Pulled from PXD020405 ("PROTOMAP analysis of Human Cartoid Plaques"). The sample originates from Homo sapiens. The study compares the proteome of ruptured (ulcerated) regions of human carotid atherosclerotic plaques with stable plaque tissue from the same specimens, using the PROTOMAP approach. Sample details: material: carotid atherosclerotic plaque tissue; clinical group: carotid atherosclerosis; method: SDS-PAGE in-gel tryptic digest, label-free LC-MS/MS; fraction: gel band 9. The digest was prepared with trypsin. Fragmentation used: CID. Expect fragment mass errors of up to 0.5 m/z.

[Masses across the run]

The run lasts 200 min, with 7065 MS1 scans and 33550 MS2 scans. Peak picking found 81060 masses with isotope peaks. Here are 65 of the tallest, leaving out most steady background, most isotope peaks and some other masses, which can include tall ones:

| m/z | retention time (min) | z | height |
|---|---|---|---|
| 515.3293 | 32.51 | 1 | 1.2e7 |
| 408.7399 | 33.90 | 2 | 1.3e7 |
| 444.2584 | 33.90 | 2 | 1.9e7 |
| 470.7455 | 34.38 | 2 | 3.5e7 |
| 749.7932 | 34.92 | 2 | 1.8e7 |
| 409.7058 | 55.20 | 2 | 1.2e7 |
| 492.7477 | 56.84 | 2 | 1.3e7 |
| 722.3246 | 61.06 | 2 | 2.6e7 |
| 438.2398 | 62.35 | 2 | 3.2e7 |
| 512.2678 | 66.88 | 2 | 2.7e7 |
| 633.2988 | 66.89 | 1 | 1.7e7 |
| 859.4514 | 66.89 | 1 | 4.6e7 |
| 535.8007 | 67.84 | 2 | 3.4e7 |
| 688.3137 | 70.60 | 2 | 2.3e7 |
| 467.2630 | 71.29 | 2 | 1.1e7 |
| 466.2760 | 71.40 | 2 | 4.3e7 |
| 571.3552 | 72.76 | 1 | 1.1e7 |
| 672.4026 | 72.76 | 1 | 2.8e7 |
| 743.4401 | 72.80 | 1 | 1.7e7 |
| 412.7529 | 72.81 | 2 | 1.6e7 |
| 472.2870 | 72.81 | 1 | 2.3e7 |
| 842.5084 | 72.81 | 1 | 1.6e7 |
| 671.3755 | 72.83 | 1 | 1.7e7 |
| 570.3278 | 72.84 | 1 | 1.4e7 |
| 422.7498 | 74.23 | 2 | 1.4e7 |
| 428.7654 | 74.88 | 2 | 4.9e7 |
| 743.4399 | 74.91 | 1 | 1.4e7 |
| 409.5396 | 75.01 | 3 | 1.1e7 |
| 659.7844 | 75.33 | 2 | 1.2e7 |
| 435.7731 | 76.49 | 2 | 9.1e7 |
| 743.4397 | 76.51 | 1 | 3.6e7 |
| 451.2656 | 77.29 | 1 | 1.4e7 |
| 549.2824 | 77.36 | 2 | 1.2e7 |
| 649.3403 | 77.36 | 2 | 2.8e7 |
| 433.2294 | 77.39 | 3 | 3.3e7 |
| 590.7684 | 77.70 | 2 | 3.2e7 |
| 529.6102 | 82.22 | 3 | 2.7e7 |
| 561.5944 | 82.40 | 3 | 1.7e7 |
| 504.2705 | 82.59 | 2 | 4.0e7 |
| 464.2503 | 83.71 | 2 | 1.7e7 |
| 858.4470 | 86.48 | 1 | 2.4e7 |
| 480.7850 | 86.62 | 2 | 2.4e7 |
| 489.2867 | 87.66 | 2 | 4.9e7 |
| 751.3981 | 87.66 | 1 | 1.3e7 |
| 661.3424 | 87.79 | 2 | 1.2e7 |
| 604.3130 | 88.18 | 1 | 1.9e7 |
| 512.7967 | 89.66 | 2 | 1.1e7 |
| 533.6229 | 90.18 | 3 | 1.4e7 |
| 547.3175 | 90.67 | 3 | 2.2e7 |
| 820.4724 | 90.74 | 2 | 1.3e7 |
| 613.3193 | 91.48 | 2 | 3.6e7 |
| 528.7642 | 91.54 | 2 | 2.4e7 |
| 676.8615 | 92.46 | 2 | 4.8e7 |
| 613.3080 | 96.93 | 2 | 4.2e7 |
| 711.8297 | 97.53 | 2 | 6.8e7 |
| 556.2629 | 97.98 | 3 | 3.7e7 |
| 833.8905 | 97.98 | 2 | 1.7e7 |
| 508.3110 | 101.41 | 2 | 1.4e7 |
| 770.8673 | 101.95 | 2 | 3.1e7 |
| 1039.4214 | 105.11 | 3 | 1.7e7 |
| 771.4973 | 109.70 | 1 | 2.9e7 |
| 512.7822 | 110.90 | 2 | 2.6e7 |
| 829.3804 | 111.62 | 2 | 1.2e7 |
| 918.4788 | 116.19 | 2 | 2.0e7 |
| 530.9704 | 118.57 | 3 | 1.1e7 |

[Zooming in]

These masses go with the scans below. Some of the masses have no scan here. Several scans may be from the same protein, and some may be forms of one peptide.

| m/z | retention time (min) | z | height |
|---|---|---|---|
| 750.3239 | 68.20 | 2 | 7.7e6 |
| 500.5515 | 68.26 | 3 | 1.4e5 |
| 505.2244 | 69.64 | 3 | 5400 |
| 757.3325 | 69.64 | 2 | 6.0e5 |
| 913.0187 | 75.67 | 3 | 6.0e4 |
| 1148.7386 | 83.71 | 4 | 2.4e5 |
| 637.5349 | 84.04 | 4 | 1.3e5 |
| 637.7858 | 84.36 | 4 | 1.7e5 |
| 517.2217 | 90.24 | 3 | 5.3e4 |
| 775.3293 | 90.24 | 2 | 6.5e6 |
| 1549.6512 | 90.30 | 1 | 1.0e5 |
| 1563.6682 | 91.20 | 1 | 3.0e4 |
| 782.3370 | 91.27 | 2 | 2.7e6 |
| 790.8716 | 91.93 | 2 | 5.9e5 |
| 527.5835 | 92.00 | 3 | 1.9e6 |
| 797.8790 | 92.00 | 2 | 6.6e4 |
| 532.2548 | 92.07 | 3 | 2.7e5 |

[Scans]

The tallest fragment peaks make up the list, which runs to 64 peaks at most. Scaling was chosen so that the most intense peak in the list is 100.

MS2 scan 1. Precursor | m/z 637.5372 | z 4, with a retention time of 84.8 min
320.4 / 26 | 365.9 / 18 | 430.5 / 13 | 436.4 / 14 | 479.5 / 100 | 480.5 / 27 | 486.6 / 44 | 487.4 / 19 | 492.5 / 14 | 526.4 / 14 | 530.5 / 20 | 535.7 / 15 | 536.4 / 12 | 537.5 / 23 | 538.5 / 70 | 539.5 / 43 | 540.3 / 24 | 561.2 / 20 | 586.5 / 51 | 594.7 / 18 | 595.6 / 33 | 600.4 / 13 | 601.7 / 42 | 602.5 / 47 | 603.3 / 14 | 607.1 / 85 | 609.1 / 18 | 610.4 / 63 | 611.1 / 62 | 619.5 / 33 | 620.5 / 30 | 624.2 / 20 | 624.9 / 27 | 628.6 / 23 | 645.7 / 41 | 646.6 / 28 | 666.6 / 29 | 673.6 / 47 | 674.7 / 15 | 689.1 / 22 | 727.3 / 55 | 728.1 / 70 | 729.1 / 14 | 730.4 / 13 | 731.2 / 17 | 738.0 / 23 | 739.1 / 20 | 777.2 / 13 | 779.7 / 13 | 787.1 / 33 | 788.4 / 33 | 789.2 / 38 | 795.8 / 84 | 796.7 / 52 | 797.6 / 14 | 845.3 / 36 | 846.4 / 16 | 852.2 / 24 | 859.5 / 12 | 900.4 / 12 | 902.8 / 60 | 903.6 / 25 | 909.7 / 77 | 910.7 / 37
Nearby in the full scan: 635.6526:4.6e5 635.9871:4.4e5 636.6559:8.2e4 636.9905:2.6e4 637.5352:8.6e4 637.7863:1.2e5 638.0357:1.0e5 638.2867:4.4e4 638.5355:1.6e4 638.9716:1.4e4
Assigned peaks: 600.4 = y4+ | 673.6 = y10++ | 738.0 = y11++ +E | 852.2 = y13++ +ID | 909.7 = y14++ +D | 365.9 = b6++ | 845.3 = b7+ +D | 537.5 = b9++ +ID | 601.7 = b10++ +E | 689.1 = b11++ +C[Propionamide] | 795.8 = b13++ or y12++ | 846.4 = b7+ M+1
First choice: RGEQC[Carbamidomethyl]VDIDEC[Propionamide]TIPPYC[Carbamidomethyl]HQR
Posterior probability: 0.90

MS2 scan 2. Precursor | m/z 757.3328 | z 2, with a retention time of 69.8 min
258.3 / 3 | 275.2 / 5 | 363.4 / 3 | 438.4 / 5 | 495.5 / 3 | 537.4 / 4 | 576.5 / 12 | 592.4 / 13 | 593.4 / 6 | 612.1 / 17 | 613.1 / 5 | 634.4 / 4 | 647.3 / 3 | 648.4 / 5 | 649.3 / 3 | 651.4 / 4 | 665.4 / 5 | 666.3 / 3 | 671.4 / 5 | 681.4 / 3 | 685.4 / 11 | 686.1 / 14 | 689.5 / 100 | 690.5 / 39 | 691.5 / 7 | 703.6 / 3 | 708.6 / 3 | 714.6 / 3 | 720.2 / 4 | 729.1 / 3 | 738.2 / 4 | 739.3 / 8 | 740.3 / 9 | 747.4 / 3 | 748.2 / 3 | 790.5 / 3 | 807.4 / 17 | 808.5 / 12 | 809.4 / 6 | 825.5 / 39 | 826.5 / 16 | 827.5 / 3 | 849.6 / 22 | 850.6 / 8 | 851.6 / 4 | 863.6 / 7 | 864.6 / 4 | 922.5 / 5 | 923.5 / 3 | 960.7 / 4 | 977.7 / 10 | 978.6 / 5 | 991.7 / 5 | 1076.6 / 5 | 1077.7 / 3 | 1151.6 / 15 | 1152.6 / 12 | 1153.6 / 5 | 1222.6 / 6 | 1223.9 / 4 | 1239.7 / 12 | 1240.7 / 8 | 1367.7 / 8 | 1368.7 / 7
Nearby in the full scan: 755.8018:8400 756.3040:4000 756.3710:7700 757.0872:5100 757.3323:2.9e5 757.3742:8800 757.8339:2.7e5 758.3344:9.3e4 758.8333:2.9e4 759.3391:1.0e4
Assigned peaks: 438.4 = y3+ +YQK | 495.5 = y4+ +G | 592.4 = y5+ +P | 689.5 = y6+ +P | 849.6 = y7+ +C[Carbamidomethyl] | 977.7 = y8+ +Q | 1151.6 = y9+ +C[Propionamide] | 576.5 = y9++ | 612.1 = y10++ +A | 685.4 = y11++ +F | 729.1 = y12++ +S | 363.4 = b4+ | 537.4 = b5+ +C[Propionamide] | 665.4 = b6+ +Q | 825.5 = b7+ +C[Carbamidomethyl] | 922.5 = b8+ +P | 1076.6 = b10+ +PG | 1239.7 = b11+ +Y | 1367.7 = b12+ +Q | 258.3 = y2-NH3+ | 648.4 = b6-NH3+ | 807.4 = b7-H2O+ | 593.4 = y5+ M+1 | 666.3 = b6+ M+1 | 690.5 = y6+ M+1 | 826.5 = b7+ M+1 | 850.6 = y7+ M+1 | 923.5 = b8+ M+1 | 978.6 = y8+ M+1 | 1077.7 = b10+ M+1 | 1152.6 = y9+ M+1 | 1240.7 = b11+ M+1 | 1368.7 = b12+ M+1
First choice: GSFAC[Propionamide]QC[Carbamidomethyl]PPGYQK
Posterior probability: 0.90

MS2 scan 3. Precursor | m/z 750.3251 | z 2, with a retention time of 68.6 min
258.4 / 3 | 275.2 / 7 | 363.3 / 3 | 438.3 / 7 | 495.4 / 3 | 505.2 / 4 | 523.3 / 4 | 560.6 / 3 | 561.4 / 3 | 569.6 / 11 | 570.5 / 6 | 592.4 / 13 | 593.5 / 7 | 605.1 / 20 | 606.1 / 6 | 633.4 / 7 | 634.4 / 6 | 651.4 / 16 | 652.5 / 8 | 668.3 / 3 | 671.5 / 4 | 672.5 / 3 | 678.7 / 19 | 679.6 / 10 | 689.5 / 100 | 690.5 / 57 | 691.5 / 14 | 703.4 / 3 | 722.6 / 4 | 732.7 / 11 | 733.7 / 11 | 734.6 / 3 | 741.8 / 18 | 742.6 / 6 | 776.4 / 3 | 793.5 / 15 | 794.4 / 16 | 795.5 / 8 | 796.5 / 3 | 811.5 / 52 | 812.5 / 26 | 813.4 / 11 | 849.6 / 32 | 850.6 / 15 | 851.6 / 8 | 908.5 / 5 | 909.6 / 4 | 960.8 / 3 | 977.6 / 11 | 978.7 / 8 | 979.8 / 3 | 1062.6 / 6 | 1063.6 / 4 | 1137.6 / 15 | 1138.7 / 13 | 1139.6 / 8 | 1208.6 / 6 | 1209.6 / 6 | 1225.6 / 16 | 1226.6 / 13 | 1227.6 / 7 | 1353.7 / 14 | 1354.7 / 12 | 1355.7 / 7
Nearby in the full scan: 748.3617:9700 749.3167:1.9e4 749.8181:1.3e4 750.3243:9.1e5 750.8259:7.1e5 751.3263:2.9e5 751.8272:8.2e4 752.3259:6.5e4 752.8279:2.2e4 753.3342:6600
Relative to scan 2, this peptide measures about 14.02 Da lighter. The peaks in common include that scan's b4+, y3+, y5+, y6+, y7+ and y8+. Moved by the same mass: that scan's b5+ to 523.3, b6+ to 651.4, b7+ to 811.5, b8+ to 908.5, b10+ to 1062.6.
Assigned peaks: 438.3 = y3+ +YQK | 592.4 = y5+ +PG | 689.5 = y6+ +P | 849.6 = y7+ +C[Carbamidomethyl] | 977.6 = y8+ +Q | 1137.6 = y9+ +C[Carbamidomethyl] | 569.6 = y9++ | 605.1 = y10++ +A | 678.7 = y11++ +F | 363.3 = b4+ | 523.3 = b5+ +C[Carbamidomethyl] | 651.4 = b6+ +Q | 811.5 = b7+ +C[Carbamidomethyl] | 908.5 = b8+ +P | 1062.6 = b10+ +PG | 1225.6 = b11+ +Y | 1353.7 = b12+ +Q | 258.4 = y2-NH3+ | 671.5 = y6-H2O+ | 505.2 = b5-H2O+ | 633.4 = b6-H2O+ | 793.5 = b7-H2O+ | 794.4 = b7-NH3+ | 741.8 = precursor-H2O++ | 652.5 = b6+ M+1 | 690.5 = y6+ M+1 | 795.5 = b7-NH3+ M+1 | 812.5 = b7+ M+1 | 850.6 = y7+ M+1 | 978.7 = y8+ M+1 | 1063.6 = b10+ M+1 | 1138.7 = y9+ M+1 | 1226.6 = b11+ M+1 | 1354.7 = b12+ M+1
First choice: GSFAC[Carbamidomethyl]QC[Carbamidomethyl]PPGYQK
Posterior probability: 0.99

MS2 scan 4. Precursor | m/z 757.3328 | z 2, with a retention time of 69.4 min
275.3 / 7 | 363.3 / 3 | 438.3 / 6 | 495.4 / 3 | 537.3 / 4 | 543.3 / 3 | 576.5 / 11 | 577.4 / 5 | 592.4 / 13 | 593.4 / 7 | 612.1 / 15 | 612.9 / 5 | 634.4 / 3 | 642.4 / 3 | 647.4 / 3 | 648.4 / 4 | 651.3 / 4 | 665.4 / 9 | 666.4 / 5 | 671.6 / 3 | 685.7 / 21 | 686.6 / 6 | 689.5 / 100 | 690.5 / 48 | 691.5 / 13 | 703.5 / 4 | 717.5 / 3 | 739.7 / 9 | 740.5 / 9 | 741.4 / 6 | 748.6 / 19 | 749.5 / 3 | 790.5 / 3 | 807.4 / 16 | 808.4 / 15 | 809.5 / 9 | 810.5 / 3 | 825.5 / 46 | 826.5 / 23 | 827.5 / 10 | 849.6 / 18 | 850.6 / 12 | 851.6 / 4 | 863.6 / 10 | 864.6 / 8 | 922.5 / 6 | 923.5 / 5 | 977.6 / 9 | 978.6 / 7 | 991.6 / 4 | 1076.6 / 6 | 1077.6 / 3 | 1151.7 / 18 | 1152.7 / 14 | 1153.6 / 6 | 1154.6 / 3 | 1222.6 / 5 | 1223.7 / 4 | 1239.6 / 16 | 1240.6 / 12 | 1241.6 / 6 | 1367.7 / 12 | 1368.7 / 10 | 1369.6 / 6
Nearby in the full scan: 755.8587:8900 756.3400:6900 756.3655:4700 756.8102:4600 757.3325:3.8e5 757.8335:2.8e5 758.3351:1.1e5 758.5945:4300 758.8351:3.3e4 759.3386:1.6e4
Same precursor as scan 2 and at about the same time. The peaks in common include that scan's y5+, y6+, y7+, y8+, y9+, y9++, y10++ and y11++.
Assigned peaks: 275.3 = y2+ +QK | 438.3 = y3+ +Y | 495.4 = y4+ +G | 592.4 = y5+ +P | 689.5 = y6+ +P | 849.6 = y7+ +C[Carbamidomethyl] | 977.6 = y8+ +Q | 1151.7 = y9+ +C[Propionamide] | 576.5 = y9++ | 612.1 = y10++ +A | 685.7 = y11++ +F | 363.3 = b4+ | 537.3 = b5+ +C[Propionamide] | 665.4 = b6+ +Q | 825.5 = b7+ +C[Carbamidomethyl] | 922.5 = b8+ +P | 1076.6 = b10+ +PG | 1239.6 = b11+ +Y | 1367.7 = b12+ +Q | 671.6 = y6-H2O+ | 647.4 = b6-H2O+ | 648.4 = b6-NH3+ | 807.4 = b7-H2O+ | 991.6 = a9+ | 748.6 = precursor-H2O++ | 593.4 = y5+ M+1 | 666.4 = b6+ M+1 | 690.5 = y6+ M+1 | 826.5 = b7+ M+1 | 850.6 = y7+ M+1 | 978.6 = y8+ M+1 | 1077.6 = b10+ M+1 | 1152.7 = y9+ M+1 | 1240.6 = b11+ M+1 | 1368.7 = b12+ M+1
First choice: GSFAC[Propionamide]QC[Carbamidomethyl]PPGYQK
Posterior probability: 0.90

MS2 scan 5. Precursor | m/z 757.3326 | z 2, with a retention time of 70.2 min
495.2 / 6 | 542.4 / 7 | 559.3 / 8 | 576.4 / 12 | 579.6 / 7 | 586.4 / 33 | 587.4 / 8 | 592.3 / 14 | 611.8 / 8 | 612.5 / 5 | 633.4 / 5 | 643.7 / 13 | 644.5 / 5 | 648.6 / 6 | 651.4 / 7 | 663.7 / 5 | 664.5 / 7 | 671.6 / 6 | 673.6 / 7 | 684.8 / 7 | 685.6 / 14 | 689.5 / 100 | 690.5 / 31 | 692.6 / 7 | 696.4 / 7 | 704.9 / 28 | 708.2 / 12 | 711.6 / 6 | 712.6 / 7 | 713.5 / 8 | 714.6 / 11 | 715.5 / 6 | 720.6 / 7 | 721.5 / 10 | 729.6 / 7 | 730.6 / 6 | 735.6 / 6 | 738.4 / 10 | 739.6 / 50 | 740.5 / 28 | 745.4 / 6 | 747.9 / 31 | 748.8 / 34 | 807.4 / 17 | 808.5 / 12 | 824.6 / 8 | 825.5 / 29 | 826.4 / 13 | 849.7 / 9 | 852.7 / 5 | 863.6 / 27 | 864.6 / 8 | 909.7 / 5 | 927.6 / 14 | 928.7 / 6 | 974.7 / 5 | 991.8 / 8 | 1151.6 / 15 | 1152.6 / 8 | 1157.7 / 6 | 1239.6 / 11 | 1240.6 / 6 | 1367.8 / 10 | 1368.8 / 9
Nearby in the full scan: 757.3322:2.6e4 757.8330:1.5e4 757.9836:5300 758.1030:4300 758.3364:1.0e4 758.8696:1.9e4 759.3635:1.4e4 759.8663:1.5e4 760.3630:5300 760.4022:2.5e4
The same precursor as scan 2 and at about the same time. A modification may sit on another residue here, which would move the fragments between the two sites. The peaks in common include scan 2's b7+, b11+, b12+, y5+, y6+, y9+, y9++ and y11++.
Assigned peaks: 592.3 = y5+ | 689.5 = y6+ +P | 863.6 = y7+ +C[Propionamide] | 1151.6 = y9+ +C[Carbamidomethyl]Q | 576.4 = y9++ | 685.6 = y11++ +FA | 651.4 = b6+ | 825.5 = b7+ +C[Propionamide] | 1239.6 = b11+ | 1367.8 = b12+ +Q | 974.7 = y8-NH3+ | 633.4 = b6-H2O+ | 807.4 = b7-H2O+ | 748.8 = precursor-H2O++ | 690.5 = y6+ M+1 | 826.4 = b7+ M+1 | 864.6 = y7+ M+1 | 1152.6 = y9+ M+1 | 1240.6 = b11+ M+1 | 1368.8 = b12+ M+1
First choice: GSFAC[Carbamidomethyl]QC[Propionamide]PPGYQK
Posterior probability: 0.90

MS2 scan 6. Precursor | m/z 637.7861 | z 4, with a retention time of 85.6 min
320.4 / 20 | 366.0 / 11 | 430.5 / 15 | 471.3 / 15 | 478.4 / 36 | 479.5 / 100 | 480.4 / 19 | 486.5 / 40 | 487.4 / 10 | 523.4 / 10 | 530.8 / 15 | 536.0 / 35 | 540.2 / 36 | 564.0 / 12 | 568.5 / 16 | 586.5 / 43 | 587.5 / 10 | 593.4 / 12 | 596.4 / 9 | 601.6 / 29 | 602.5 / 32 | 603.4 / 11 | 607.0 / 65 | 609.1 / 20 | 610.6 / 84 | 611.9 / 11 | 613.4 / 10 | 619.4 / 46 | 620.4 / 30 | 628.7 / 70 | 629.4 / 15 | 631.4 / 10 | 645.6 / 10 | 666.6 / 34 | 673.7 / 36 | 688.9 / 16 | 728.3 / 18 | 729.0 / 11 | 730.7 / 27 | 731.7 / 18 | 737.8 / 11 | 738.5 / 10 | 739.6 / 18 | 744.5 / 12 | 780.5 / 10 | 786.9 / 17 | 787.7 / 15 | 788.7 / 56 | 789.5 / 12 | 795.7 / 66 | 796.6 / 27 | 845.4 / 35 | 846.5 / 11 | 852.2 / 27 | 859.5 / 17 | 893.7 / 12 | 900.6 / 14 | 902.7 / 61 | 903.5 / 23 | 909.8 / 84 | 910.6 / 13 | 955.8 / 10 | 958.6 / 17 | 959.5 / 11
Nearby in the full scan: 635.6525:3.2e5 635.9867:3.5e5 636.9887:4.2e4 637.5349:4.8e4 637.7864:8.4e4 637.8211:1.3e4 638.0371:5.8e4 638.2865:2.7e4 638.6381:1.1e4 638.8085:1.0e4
Assigned peaks: nothing assigned
First choice: no confident match

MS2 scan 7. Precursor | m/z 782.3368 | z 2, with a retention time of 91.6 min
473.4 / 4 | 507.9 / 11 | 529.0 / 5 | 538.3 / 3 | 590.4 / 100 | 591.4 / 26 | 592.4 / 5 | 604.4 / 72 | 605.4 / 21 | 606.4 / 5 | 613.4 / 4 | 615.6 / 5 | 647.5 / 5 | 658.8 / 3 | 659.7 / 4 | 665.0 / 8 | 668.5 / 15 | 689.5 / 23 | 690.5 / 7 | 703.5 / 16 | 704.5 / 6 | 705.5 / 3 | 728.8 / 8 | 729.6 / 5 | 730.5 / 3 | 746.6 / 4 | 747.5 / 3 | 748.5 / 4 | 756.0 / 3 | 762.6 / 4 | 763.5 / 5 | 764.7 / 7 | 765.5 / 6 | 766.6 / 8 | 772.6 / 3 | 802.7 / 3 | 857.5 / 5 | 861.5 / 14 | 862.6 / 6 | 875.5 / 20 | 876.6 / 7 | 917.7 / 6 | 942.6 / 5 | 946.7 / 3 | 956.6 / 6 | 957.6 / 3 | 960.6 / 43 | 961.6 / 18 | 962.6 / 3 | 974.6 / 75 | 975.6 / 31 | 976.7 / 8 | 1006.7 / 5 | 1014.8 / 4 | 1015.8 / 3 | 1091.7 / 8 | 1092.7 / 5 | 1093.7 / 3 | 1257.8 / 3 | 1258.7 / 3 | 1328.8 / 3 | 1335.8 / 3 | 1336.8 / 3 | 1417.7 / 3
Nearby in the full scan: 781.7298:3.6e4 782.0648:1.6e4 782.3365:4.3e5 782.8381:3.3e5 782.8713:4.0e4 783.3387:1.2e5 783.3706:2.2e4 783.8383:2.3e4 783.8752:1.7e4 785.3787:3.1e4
Assigned peaks: 590.4 = y5+ | 689.5 = y6+ +V | 802.7 = y7+ +I | 917.7 = y8+ +D | 1091.7 = y9+ +C[Propionamide] | 1335.8 = y11+ +DE | 668.5 = y11++ | 473.4 = b4+ | 647.5 = b5+ +C[Propionamide] | 762.6 = b6+ +D | 875.5 = b7+ +I | 974.6 = b8+ +V | 1257.8 = b11+ +PDA | 1417.7 = b12+ +C[Carbamidomethyl] | 857.5 = b7-H2O+ | 956.6 = b8-H2O+ | 591.4 = y5+ M+1 | 690.5 = y6+ M+1 | 876.6 = b7+ M+1 | 957.6 = b8-H2O+ M+1 | 975.6 = b8+ M+1 | 1092.7 = y9+ M+1 | 1336.8 = y11+ M+1
First choice: DIDEC[Propionamide]DIVPDAC[Carbamidomethyl]K
Posterior probability: 0.90

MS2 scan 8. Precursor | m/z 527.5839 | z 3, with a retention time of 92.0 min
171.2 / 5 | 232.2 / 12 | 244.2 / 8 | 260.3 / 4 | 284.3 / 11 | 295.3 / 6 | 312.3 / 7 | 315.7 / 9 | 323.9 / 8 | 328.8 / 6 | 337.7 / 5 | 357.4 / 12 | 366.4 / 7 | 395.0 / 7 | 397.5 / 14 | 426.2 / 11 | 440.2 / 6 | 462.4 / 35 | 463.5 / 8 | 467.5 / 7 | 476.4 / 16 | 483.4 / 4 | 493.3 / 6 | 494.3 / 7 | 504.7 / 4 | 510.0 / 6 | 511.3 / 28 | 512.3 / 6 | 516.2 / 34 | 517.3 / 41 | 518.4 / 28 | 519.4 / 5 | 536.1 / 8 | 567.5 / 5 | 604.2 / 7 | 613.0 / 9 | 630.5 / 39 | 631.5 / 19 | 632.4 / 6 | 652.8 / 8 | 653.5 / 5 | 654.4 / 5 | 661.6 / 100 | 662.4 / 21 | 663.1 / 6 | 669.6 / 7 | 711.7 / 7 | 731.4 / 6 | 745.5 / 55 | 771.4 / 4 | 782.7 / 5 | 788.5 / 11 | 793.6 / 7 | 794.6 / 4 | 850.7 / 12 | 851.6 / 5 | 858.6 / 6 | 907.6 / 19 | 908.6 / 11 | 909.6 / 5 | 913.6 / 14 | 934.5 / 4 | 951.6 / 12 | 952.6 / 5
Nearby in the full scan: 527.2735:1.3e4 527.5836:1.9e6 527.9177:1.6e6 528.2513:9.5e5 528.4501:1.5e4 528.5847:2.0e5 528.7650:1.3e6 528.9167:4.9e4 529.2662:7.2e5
Assigned peaks: 244.2 = y2+ +PK | 357.4 = y3+ +L | 517.3 = y4+ +C[Carbamidomethyl] | 630.5 = y5+ +L | 793.6 = y6+ +Y | 397.5 = y6++ | 850.7 = y7+ +G | 426.2 = y7++ | 907.6 = y8+ +G | 536.1 = y9++ +Y | 661.6 = y11++ +NH | 260.3 = b2+ +C[Carbamidomethyl]V | 511.3 = b4+ +NH | 731.4 = b6+ +YG | 366.4 = b6++ | 788.5 = b7+ +G | 395.0 = b7++ | 951.6 = b8+ +Y | 476.4 = b8++ | 613.0 = b10++ +LC[Carbamidomethyl] | 669.6 = b11++ +L | 771.4 = b7-NH3+ | 934.5 = b8-NH3+ | 483.4 = a4+ | 512.3 = b4+ M+1 | 631.5 = y5+ M+1 | 794.6 = y6+ M+1 | 851.6 = y7+ M+1 | 908.6 = y8+ M+1 | 952.6 = b8+ M+1
First choice: C[Carbamidomethyl]VNHYGGYLC[Carbamidomethyl]LPK
Posterior probability: 0.99

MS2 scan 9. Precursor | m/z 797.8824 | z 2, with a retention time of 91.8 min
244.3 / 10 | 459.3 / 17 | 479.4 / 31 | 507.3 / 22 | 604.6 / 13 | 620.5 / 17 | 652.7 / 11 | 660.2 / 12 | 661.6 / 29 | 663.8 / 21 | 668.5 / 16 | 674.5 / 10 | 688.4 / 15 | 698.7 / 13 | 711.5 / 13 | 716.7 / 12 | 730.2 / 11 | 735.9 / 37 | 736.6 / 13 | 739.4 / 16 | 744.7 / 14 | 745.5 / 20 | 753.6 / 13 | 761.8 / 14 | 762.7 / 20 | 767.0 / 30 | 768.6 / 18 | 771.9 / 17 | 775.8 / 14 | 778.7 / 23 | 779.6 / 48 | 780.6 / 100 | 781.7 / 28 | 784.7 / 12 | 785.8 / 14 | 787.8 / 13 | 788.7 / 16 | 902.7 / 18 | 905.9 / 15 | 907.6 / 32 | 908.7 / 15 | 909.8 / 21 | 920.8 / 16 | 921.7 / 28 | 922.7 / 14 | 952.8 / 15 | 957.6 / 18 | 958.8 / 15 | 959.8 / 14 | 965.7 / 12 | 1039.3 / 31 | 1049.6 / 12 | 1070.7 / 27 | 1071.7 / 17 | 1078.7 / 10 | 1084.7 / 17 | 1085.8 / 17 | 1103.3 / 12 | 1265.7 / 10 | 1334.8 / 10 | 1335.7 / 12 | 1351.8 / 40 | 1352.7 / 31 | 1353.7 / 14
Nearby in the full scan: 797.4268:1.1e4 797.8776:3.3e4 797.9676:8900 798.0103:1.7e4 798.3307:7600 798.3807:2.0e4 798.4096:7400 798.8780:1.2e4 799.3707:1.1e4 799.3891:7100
Relative to scan 8, this peptide measures about 14.02 Da heavier. Shared peaks include scan 8's y2+, y8+ and y11++. Moved by the same mass: that scan's b6+ to 745.5, b8+ to 965.7.
Assigned peaks: 244.3 = y2+ +PK | 907.6 = y8+ | 1070.7 = y9+ +Y | 604.6 = y10++ +H | 661.6 = y11++ +N | 688.4 = b5+ | 745.5 = b6+ +G | 965.7 = b8+ +GY | 1078.7 = b9+ +L | 1351.8 = b11+ +C[Carbamidomethyl]L | 507.3 = b4-H2O+ | 1334.8 = b11-NH3+ | 908.7 = y8+ M+1 | 1071.7 = y9+ M+1 | 1352.7 = b11+ M+1
First choice: C[Propionamide]VNHYGGYLC[Carbamidomethyl]LPK
Posterior probability: 0.70
Also possible: another sequence or form (confidence 0.30)

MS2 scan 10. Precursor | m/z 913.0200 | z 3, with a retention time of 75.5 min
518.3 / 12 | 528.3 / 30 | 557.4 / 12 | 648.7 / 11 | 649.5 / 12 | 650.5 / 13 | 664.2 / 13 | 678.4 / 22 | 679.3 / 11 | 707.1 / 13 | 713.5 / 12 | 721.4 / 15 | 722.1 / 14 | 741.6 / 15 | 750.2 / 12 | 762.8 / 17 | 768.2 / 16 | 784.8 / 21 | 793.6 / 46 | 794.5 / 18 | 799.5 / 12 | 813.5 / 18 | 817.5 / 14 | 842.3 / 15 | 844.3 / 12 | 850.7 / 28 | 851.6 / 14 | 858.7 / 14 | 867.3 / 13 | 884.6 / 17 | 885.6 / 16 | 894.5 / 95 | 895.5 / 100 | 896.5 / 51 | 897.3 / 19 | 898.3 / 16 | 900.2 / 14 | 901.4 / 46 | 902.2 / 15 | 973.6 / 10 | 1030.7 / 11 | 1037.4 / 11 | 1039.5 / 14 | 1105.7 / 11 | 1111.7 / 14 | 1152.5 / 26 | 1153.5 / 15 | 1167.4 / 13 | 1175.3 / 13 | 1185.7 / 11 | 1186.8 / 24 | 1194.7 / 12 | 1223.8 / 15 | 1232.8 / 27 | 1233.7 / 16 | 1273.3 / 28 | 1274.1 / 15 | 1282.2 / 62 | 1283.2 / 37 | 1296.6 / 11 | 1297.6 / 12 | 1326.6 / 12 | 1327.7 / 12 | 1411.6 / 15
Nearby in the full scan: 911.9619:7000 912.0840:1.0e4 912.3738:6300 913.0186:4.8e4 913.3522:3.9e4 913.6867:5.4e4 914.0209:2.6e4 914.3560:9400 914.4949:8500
Assigned peaks: 518.3 = y4+ | 678.4 = y5+ +C[Carbamidomethyl] | 1037.4 = y8+ +EDD | 1152.5 = y9+ +D | 1296.6 = y11+ +GS | 648.7 = y11++ | 1411.6 = y12+ +D | 762.8 = y13++ +L | 1194.7 = y20++ | 1039.5 = b9+ | 1326.6 = b11+ +C[Propionamide]L | 721.4 = b12++ +D | 750.2 = b13++ +G | 1030.7 = b18++ | 1175.3 = b20++ +C[Carbamidomethyl]E | 1232.8 = b21++ +D | 1282.2 = b22++ +V | 793.6 = b14++ or y6+ | 679.3 = y5+ M+1 | 1153.5 = y9+ M+1
First choice: HLVC[Carbamidomethyl]NGDQDC[Propionamide]LDGSDEDDC[Carbamidomethyl]EDVR
Posterior probability: 0.65
Also possible: another sequence or form (confidence 0.35)

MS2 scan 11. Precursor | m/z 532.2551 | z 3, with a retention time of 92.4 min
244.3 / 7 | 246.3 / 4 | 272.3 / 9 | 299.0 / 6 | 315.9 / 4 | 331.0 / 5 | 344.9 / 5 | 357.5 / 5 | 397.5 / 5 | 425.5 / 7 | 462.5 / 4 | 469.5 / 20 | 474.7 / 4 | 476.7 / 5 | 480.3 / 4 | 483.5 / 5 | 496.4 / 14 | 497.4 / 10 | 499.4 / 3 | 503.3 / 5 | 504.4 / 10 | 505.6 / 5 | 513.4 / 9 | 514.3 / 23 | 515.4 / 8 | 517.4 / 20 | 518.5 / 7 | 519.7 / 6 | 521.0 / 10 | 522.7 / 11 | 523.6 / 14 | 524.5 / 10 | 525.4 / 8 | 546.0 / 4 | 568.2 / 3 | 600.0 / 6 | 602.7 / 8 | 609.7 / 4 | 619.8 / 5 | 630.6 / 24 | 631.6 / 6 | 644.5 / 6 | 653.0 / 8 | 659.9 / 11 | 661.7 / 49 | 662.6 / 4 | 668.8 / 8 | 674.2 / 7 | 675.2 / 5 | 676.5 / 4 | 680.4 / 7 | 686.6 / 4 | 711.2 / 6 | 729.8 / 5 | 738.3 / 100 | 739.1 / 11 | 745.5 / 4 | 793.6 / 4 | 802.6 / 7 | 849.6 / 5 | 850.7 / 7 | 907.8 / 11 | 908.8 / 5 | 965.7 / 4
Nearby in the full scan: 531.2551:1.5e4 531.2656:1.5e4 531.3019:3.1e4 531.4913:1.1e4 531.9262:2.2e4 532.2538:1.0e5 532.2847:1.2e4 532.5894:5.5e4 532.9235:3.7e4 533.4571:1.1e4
Compared with scan 8, the neutral mass is about 14.01 Da heavier. Shared peaks include scan 8's y3+, y4+, y5+, y6+, y6++, y7+, y8+ and y11++. Shifted by that mass, divided by the ion's charge: that scan's b6+ to 745.5, b7+ to 802.6, b8+ to 965.7, b8++ to 483.5, b11++ to 676.5.
Assigned peaks: 244.3 = y2+ +PK | 357.5 = y3+ +L | 517.4 = y4+ +C[Carbamidomethyl] | 630.6 = y5+ +L | 793.6 = y6+ +Y | 397.5 = y6++ | 850.7 = y7+ +G | 907.8 = y8+ +G | 661.7 = y11++ +NHY | 711.2 = y12++ +V | 745.5 = b6+ | 802.6 = b7+ +G | 965.7 = b8+ +Y | 483.5 = b8++ | 676.5 = b11++ +LC[Carbamidomethyl]L | 246.3 = a2+ | 518.5 = y4+ M+1 | 631.6 = y5+ M+1 | 908.8 = y8+ M+1
First choice: C[Propionamide]VNHYGGYLC[Carbamidomethyl]LPK
Posterior probability: 0.90

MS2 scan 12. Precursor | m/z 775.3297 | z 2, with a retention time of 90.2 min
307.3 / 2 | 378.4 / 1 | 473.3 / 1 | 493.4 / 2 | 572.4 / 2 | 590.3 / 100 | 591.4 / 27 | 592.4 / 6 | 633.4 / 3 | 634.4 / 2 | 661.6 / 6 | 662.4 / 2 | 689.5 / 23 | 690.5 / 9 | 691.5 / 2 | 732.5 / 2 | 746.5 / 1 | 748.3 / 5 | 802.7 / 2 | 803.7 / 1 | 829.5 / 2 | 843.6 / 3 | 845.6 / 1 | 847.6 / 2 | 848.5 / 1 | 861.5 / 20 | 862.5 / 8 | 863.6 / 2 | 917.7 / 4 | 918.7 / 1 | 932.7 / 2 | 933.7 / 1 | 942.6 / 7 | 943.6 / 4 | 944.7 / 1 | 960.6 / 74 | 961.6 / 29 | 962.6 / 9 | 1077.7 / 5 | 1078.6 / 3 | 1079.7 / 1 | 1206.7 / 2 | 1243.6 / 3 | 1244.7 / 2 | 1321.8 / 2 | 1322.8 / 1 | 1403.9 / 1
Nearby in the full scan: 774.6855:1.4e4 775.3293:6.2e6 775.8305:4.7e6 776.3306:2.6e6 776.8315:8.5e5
Relative to scan 7, this peptide measures about 14.01 Da lighter. Recurring here: scan 7's y5+, y6+, y7+ and y8+. Moved by the same mass: that scan's b5+ to 633.4, b6+ to 748.3, b7+ to 861.5, b8+ to 960.6, b11+ to 1243.6.
Assigned peaks: 307.3 = y2+ +C[Carbamidomethyl]K | 378.4 = y3+ +A | 493.4 = y4+ +D | 590.3 = y5+ +P | 689.5 = y6+ +V | 802.7 = y7+ +I | 917.7 = y8+ +D | 1077.7 = y9+ +C[Carbamidomethyl] | 661.6 = y11++ +DE | 633.4 = b5+ | 748.3 = b6+ +D | 861.5 = b7+ +I | 960.6 = b8+ +V | 1243.6 = b11+ +PDA | 843.6 = b7-H2O+ | 942.6 = b8-H2O+ | 932.7 = a8+ | 591.4 = y5+ M+1 | 634.4 = b5+ M+1 | 690.5 = y6+ M+1 | 803.7 = y7+ M+1 | 862.5 = b7+ M+1 | 918.7 = y8+ M+1 | 943.6 = b8-H2O+ M+1 | 961.6 = b8+ M+1 | 1078.6 = y9+ M+1 | 1244.7 = b11+ M+1
First choice: DIDEC[Carbamidomethyl]DIVPDAC[Carbamidomethyl]K
Posterior probability: 0.99

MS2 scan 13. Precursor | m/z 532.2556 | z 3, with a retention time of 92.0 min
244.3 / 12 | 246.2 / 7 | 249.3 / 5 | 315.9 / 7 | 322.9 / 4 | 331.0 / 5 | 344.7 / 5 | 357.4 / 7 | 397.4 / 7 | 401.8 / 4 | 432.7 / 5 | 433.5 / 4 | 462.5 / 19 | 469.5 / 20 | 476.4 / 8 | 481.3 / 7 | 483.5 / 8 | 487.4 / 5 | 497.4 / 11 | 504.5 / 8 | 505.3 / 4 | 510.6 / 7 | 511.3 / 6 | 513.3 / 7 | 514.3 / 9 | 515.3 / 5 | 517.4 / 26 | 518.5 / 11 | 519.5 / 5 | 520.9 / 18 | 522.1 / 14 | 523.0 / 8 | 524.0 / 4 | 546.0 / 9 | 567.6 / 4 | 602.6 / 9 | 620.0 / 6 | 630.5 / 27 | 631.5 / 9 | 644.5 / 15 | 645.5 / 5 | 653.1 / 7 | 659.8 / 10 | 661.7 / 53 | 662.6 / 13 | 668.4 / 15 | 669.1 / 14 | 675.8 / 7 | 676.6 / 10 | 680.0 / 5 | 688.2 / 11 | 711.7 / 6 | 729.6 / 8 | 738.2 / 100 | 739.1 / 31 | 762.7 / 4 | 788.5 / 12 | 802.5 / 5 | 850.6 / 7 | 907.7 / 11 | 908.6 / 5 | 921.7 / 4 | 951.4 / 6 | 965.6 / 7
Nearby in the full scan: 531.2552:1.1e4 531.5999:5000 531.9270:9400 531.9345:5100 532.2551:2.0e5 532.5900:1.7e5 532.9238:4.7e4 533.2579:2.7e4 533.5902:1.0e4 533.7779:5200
The same precursor as scan 11 and at about the same time. Shared peaks include scan 11's y2+, y3+, y4+, y5+, y6++, y7+, y8+ and y11++.
Assigned peaks: 244.3 = y2+ +PK | 357.4 = y3+ +L | 517.4 = y4+ +C[Carbamidomethyl] | 630.5 = y5+ +L | 397.4 = y6++ +Y | 850.6 = y7+ +G | 907.7 = y8+ +G | 661.7 = y11++ +NHY | 688.2 = b5+ | 802.5 = b7+ +GG | 401.8 = b7++ | 965.6 = b8+ +Y | 483.5 = b8++ | 620.0 = b10++ +LC[Carbamidomethyl] | 676.6 = b11++ +L | 246.2 = a2+ | 497.4 = a4+ | 518.5 = y4+ M+1 | 631.5 = y5+ M+1 | 908.6 = y8+ M+1
First choice: C[Propionamide]VNHYGGYLC[Carbamidomethyl]LPK
Posterior probability: 0.70
Also possible: another sequence or form (confidence 0.30)

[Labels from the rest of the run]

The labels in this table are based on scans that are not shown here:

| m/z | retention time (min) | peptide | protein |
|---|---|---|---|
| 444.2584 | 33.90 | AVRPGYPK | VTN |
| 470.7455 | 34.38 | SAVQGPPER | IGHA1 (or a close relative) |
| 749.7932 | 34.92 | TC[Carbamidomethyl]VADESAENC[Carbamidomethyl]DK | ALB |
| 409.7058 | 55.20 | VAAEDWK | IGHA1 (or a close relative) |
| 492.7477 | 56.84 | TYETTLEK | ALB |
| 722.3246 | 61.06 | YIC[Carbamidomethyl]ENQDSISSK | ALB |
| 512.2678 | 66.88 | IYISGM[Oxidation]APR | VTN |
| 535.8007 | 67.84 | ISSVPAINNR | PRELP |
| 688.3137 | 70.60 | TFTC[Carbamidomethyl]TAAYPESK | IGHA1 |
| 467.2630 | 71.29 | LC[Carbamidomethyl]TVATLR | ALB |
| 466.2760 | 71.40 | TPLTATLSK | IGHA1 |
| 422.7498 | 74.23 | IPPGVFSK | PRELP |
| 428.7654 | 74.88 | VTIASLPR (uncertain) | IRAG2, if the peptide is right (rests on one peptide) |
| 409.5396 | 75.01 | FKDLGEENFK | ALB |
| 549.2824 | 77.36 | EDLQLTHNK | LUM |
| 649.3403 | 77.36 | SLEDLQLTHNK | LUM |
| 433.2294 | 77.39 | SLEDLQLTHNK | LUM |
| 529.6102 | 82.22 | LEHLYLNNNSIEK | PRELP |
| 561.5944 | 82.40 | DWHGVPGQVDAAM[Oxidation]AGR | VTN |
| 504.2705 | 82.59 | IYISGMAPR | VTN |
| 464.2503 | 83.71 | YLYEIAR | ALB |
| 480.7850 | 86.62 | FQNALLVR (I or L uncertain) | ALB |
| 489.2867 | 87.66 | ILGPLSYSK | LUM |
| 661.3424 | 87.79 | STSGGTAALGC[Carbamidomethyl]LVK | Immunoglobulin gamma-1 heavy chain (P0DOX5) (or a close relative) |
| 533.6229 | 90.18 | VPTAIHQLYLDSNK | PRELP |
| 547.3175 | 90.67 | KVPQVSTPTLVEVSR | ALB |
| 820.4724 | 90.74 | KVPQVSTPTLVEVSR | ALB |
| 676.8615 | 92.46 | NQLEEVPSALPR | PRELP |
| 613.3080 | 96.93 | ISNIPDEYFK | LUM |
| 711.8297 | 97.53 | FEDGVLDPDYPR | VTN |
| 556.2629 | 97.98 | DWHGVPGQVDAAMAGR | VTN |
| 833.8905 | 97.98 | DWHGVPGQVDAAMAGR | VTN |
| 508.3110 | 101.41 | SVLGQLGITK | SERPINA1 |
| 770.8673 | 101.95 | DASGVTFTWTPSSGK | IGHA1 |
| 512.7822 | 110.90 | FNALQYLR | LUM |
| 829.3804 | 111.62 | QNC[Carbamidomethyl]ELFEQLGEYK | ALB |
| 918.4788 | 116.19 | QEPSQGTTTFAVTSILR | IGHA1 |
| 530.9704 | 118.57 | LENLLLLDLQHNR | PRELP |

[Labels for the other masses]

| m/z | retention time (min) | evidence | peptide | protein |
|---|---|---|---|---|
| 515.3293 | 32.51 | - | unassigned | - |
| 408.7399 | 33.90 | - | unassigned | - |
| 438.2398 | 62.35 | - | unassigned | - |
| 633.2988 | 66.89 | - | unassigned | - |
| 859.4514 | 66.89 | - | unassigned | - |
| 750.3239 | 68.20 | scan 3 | GSFAC[Carbamidomethyl]QC[Carbamidomethyl]PPGYQK | EFEMP1 |
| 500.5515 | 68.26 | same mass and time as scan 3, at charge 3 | GSFAC[Carbamidomethyl]QC[Carbamidomethyl]PPGYQK | EFEMP1 |
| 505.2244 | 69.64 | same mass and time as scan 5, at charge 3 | GSFAC[Carbamidomethyl]QC[Propionamide]PPGYQK | EFEMP1 |
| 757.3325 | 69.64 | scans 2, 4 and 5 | GSFAC[Propionamide]QC[Carbamidomethyl]PPGYQK | EFEMP1 |
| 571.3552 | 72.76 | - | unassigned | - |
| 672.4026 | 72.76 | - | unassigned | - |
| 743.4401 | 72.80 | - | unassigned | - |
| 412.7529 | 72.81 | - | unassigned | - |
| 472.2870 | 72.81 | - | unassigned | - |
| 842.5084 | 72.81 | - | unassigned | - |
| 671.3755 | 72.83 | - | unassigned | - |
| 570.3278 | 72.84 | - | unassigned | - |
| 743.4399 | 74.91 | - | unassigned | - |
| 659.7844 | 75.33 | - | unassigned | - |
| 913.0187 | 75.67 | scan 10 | HLVC[Carbamidomethyl]NGDQDC[Propionamide]LDGSDEDDC[Carbamidomethyl]EDVR (uncertain) | C8A, if the peptide is right |
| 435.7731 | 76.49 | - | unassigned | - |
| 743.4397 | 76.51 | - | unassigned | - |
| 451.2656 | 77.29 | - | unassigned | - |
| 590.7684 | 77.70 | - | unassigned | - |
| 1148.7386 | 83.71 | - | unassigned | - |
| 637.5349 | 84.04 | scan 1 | RGEQC[Carbamidomethyl]VDIDEC[Propionamide]TIPPYC[Carbamidomethyl]HQR | EFEMP1 |
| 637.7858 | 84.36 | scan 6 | unassigned | - |
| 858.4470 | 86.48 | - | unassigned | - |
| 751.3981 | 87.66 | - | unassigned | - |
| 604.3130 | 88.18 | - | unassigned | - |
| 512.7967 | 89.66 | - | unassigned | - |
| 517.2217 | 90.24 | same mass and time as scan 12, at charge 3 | DIDEC[Carbamidomethyl]DIVPDAC[Carbamidomethyl]K | EFEMP1 |
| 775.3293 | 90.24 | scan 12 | DIDEC[Carbamidomethyl]DIVPDAC[Carbamidomethyl]K | EFEMP1 |
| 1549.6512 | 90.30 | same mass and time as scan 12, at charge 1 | DIDEC[Carbamidomethyl]DIVPDAC[Carbamidomethyl]K | EFEMP1 |
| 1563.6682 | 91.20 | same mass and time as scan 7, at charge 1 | DIDEC[Propionamide]DIVPDAC[Carbamidomethyl]K | EFEMP1 |
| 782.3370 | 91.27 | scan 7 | DIDEC[Propionamide]DIVPDAC[Carbamidomethyl]K | EFEMP1 |
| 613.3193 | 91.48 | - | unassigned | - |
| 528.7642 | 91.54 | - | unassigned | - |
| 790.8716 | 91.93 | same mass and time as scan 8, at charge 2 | C[Carbamidomethyl]VNHYGGYLC[Carbamidomethyl]LPK | EFEMP1 |
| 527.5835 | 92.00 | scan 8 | C[Carbamidomethyl]VNHYGGYLC[Carbamidomethyl]LPK | EFEMP1 |
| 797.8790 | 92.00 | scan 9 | C[Propionamide]VNHYGGYLC[Carbamidomethyl]LPK (uncertain) | EFEMP1, if the peptide is right |
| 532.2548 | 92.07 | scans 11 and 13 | C[Propionamide]VNHYGGYLC[Carbamidomethyl]LPK | EFEMP1 |
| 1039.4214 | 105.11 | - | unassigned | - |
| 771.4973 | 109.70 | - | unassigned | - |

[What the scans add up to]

- Scans 1, 2, 3, 4, 5, 7, 8, 11 and 12: 4 peptides of EGF-containing fibulin-like extracellular matrix protein 1 (EFEMP1, Q12805). These scans cover residues 44-56, 61-73 and 195-227 of its 493 residues. Scans 9 and 13 may belong here too.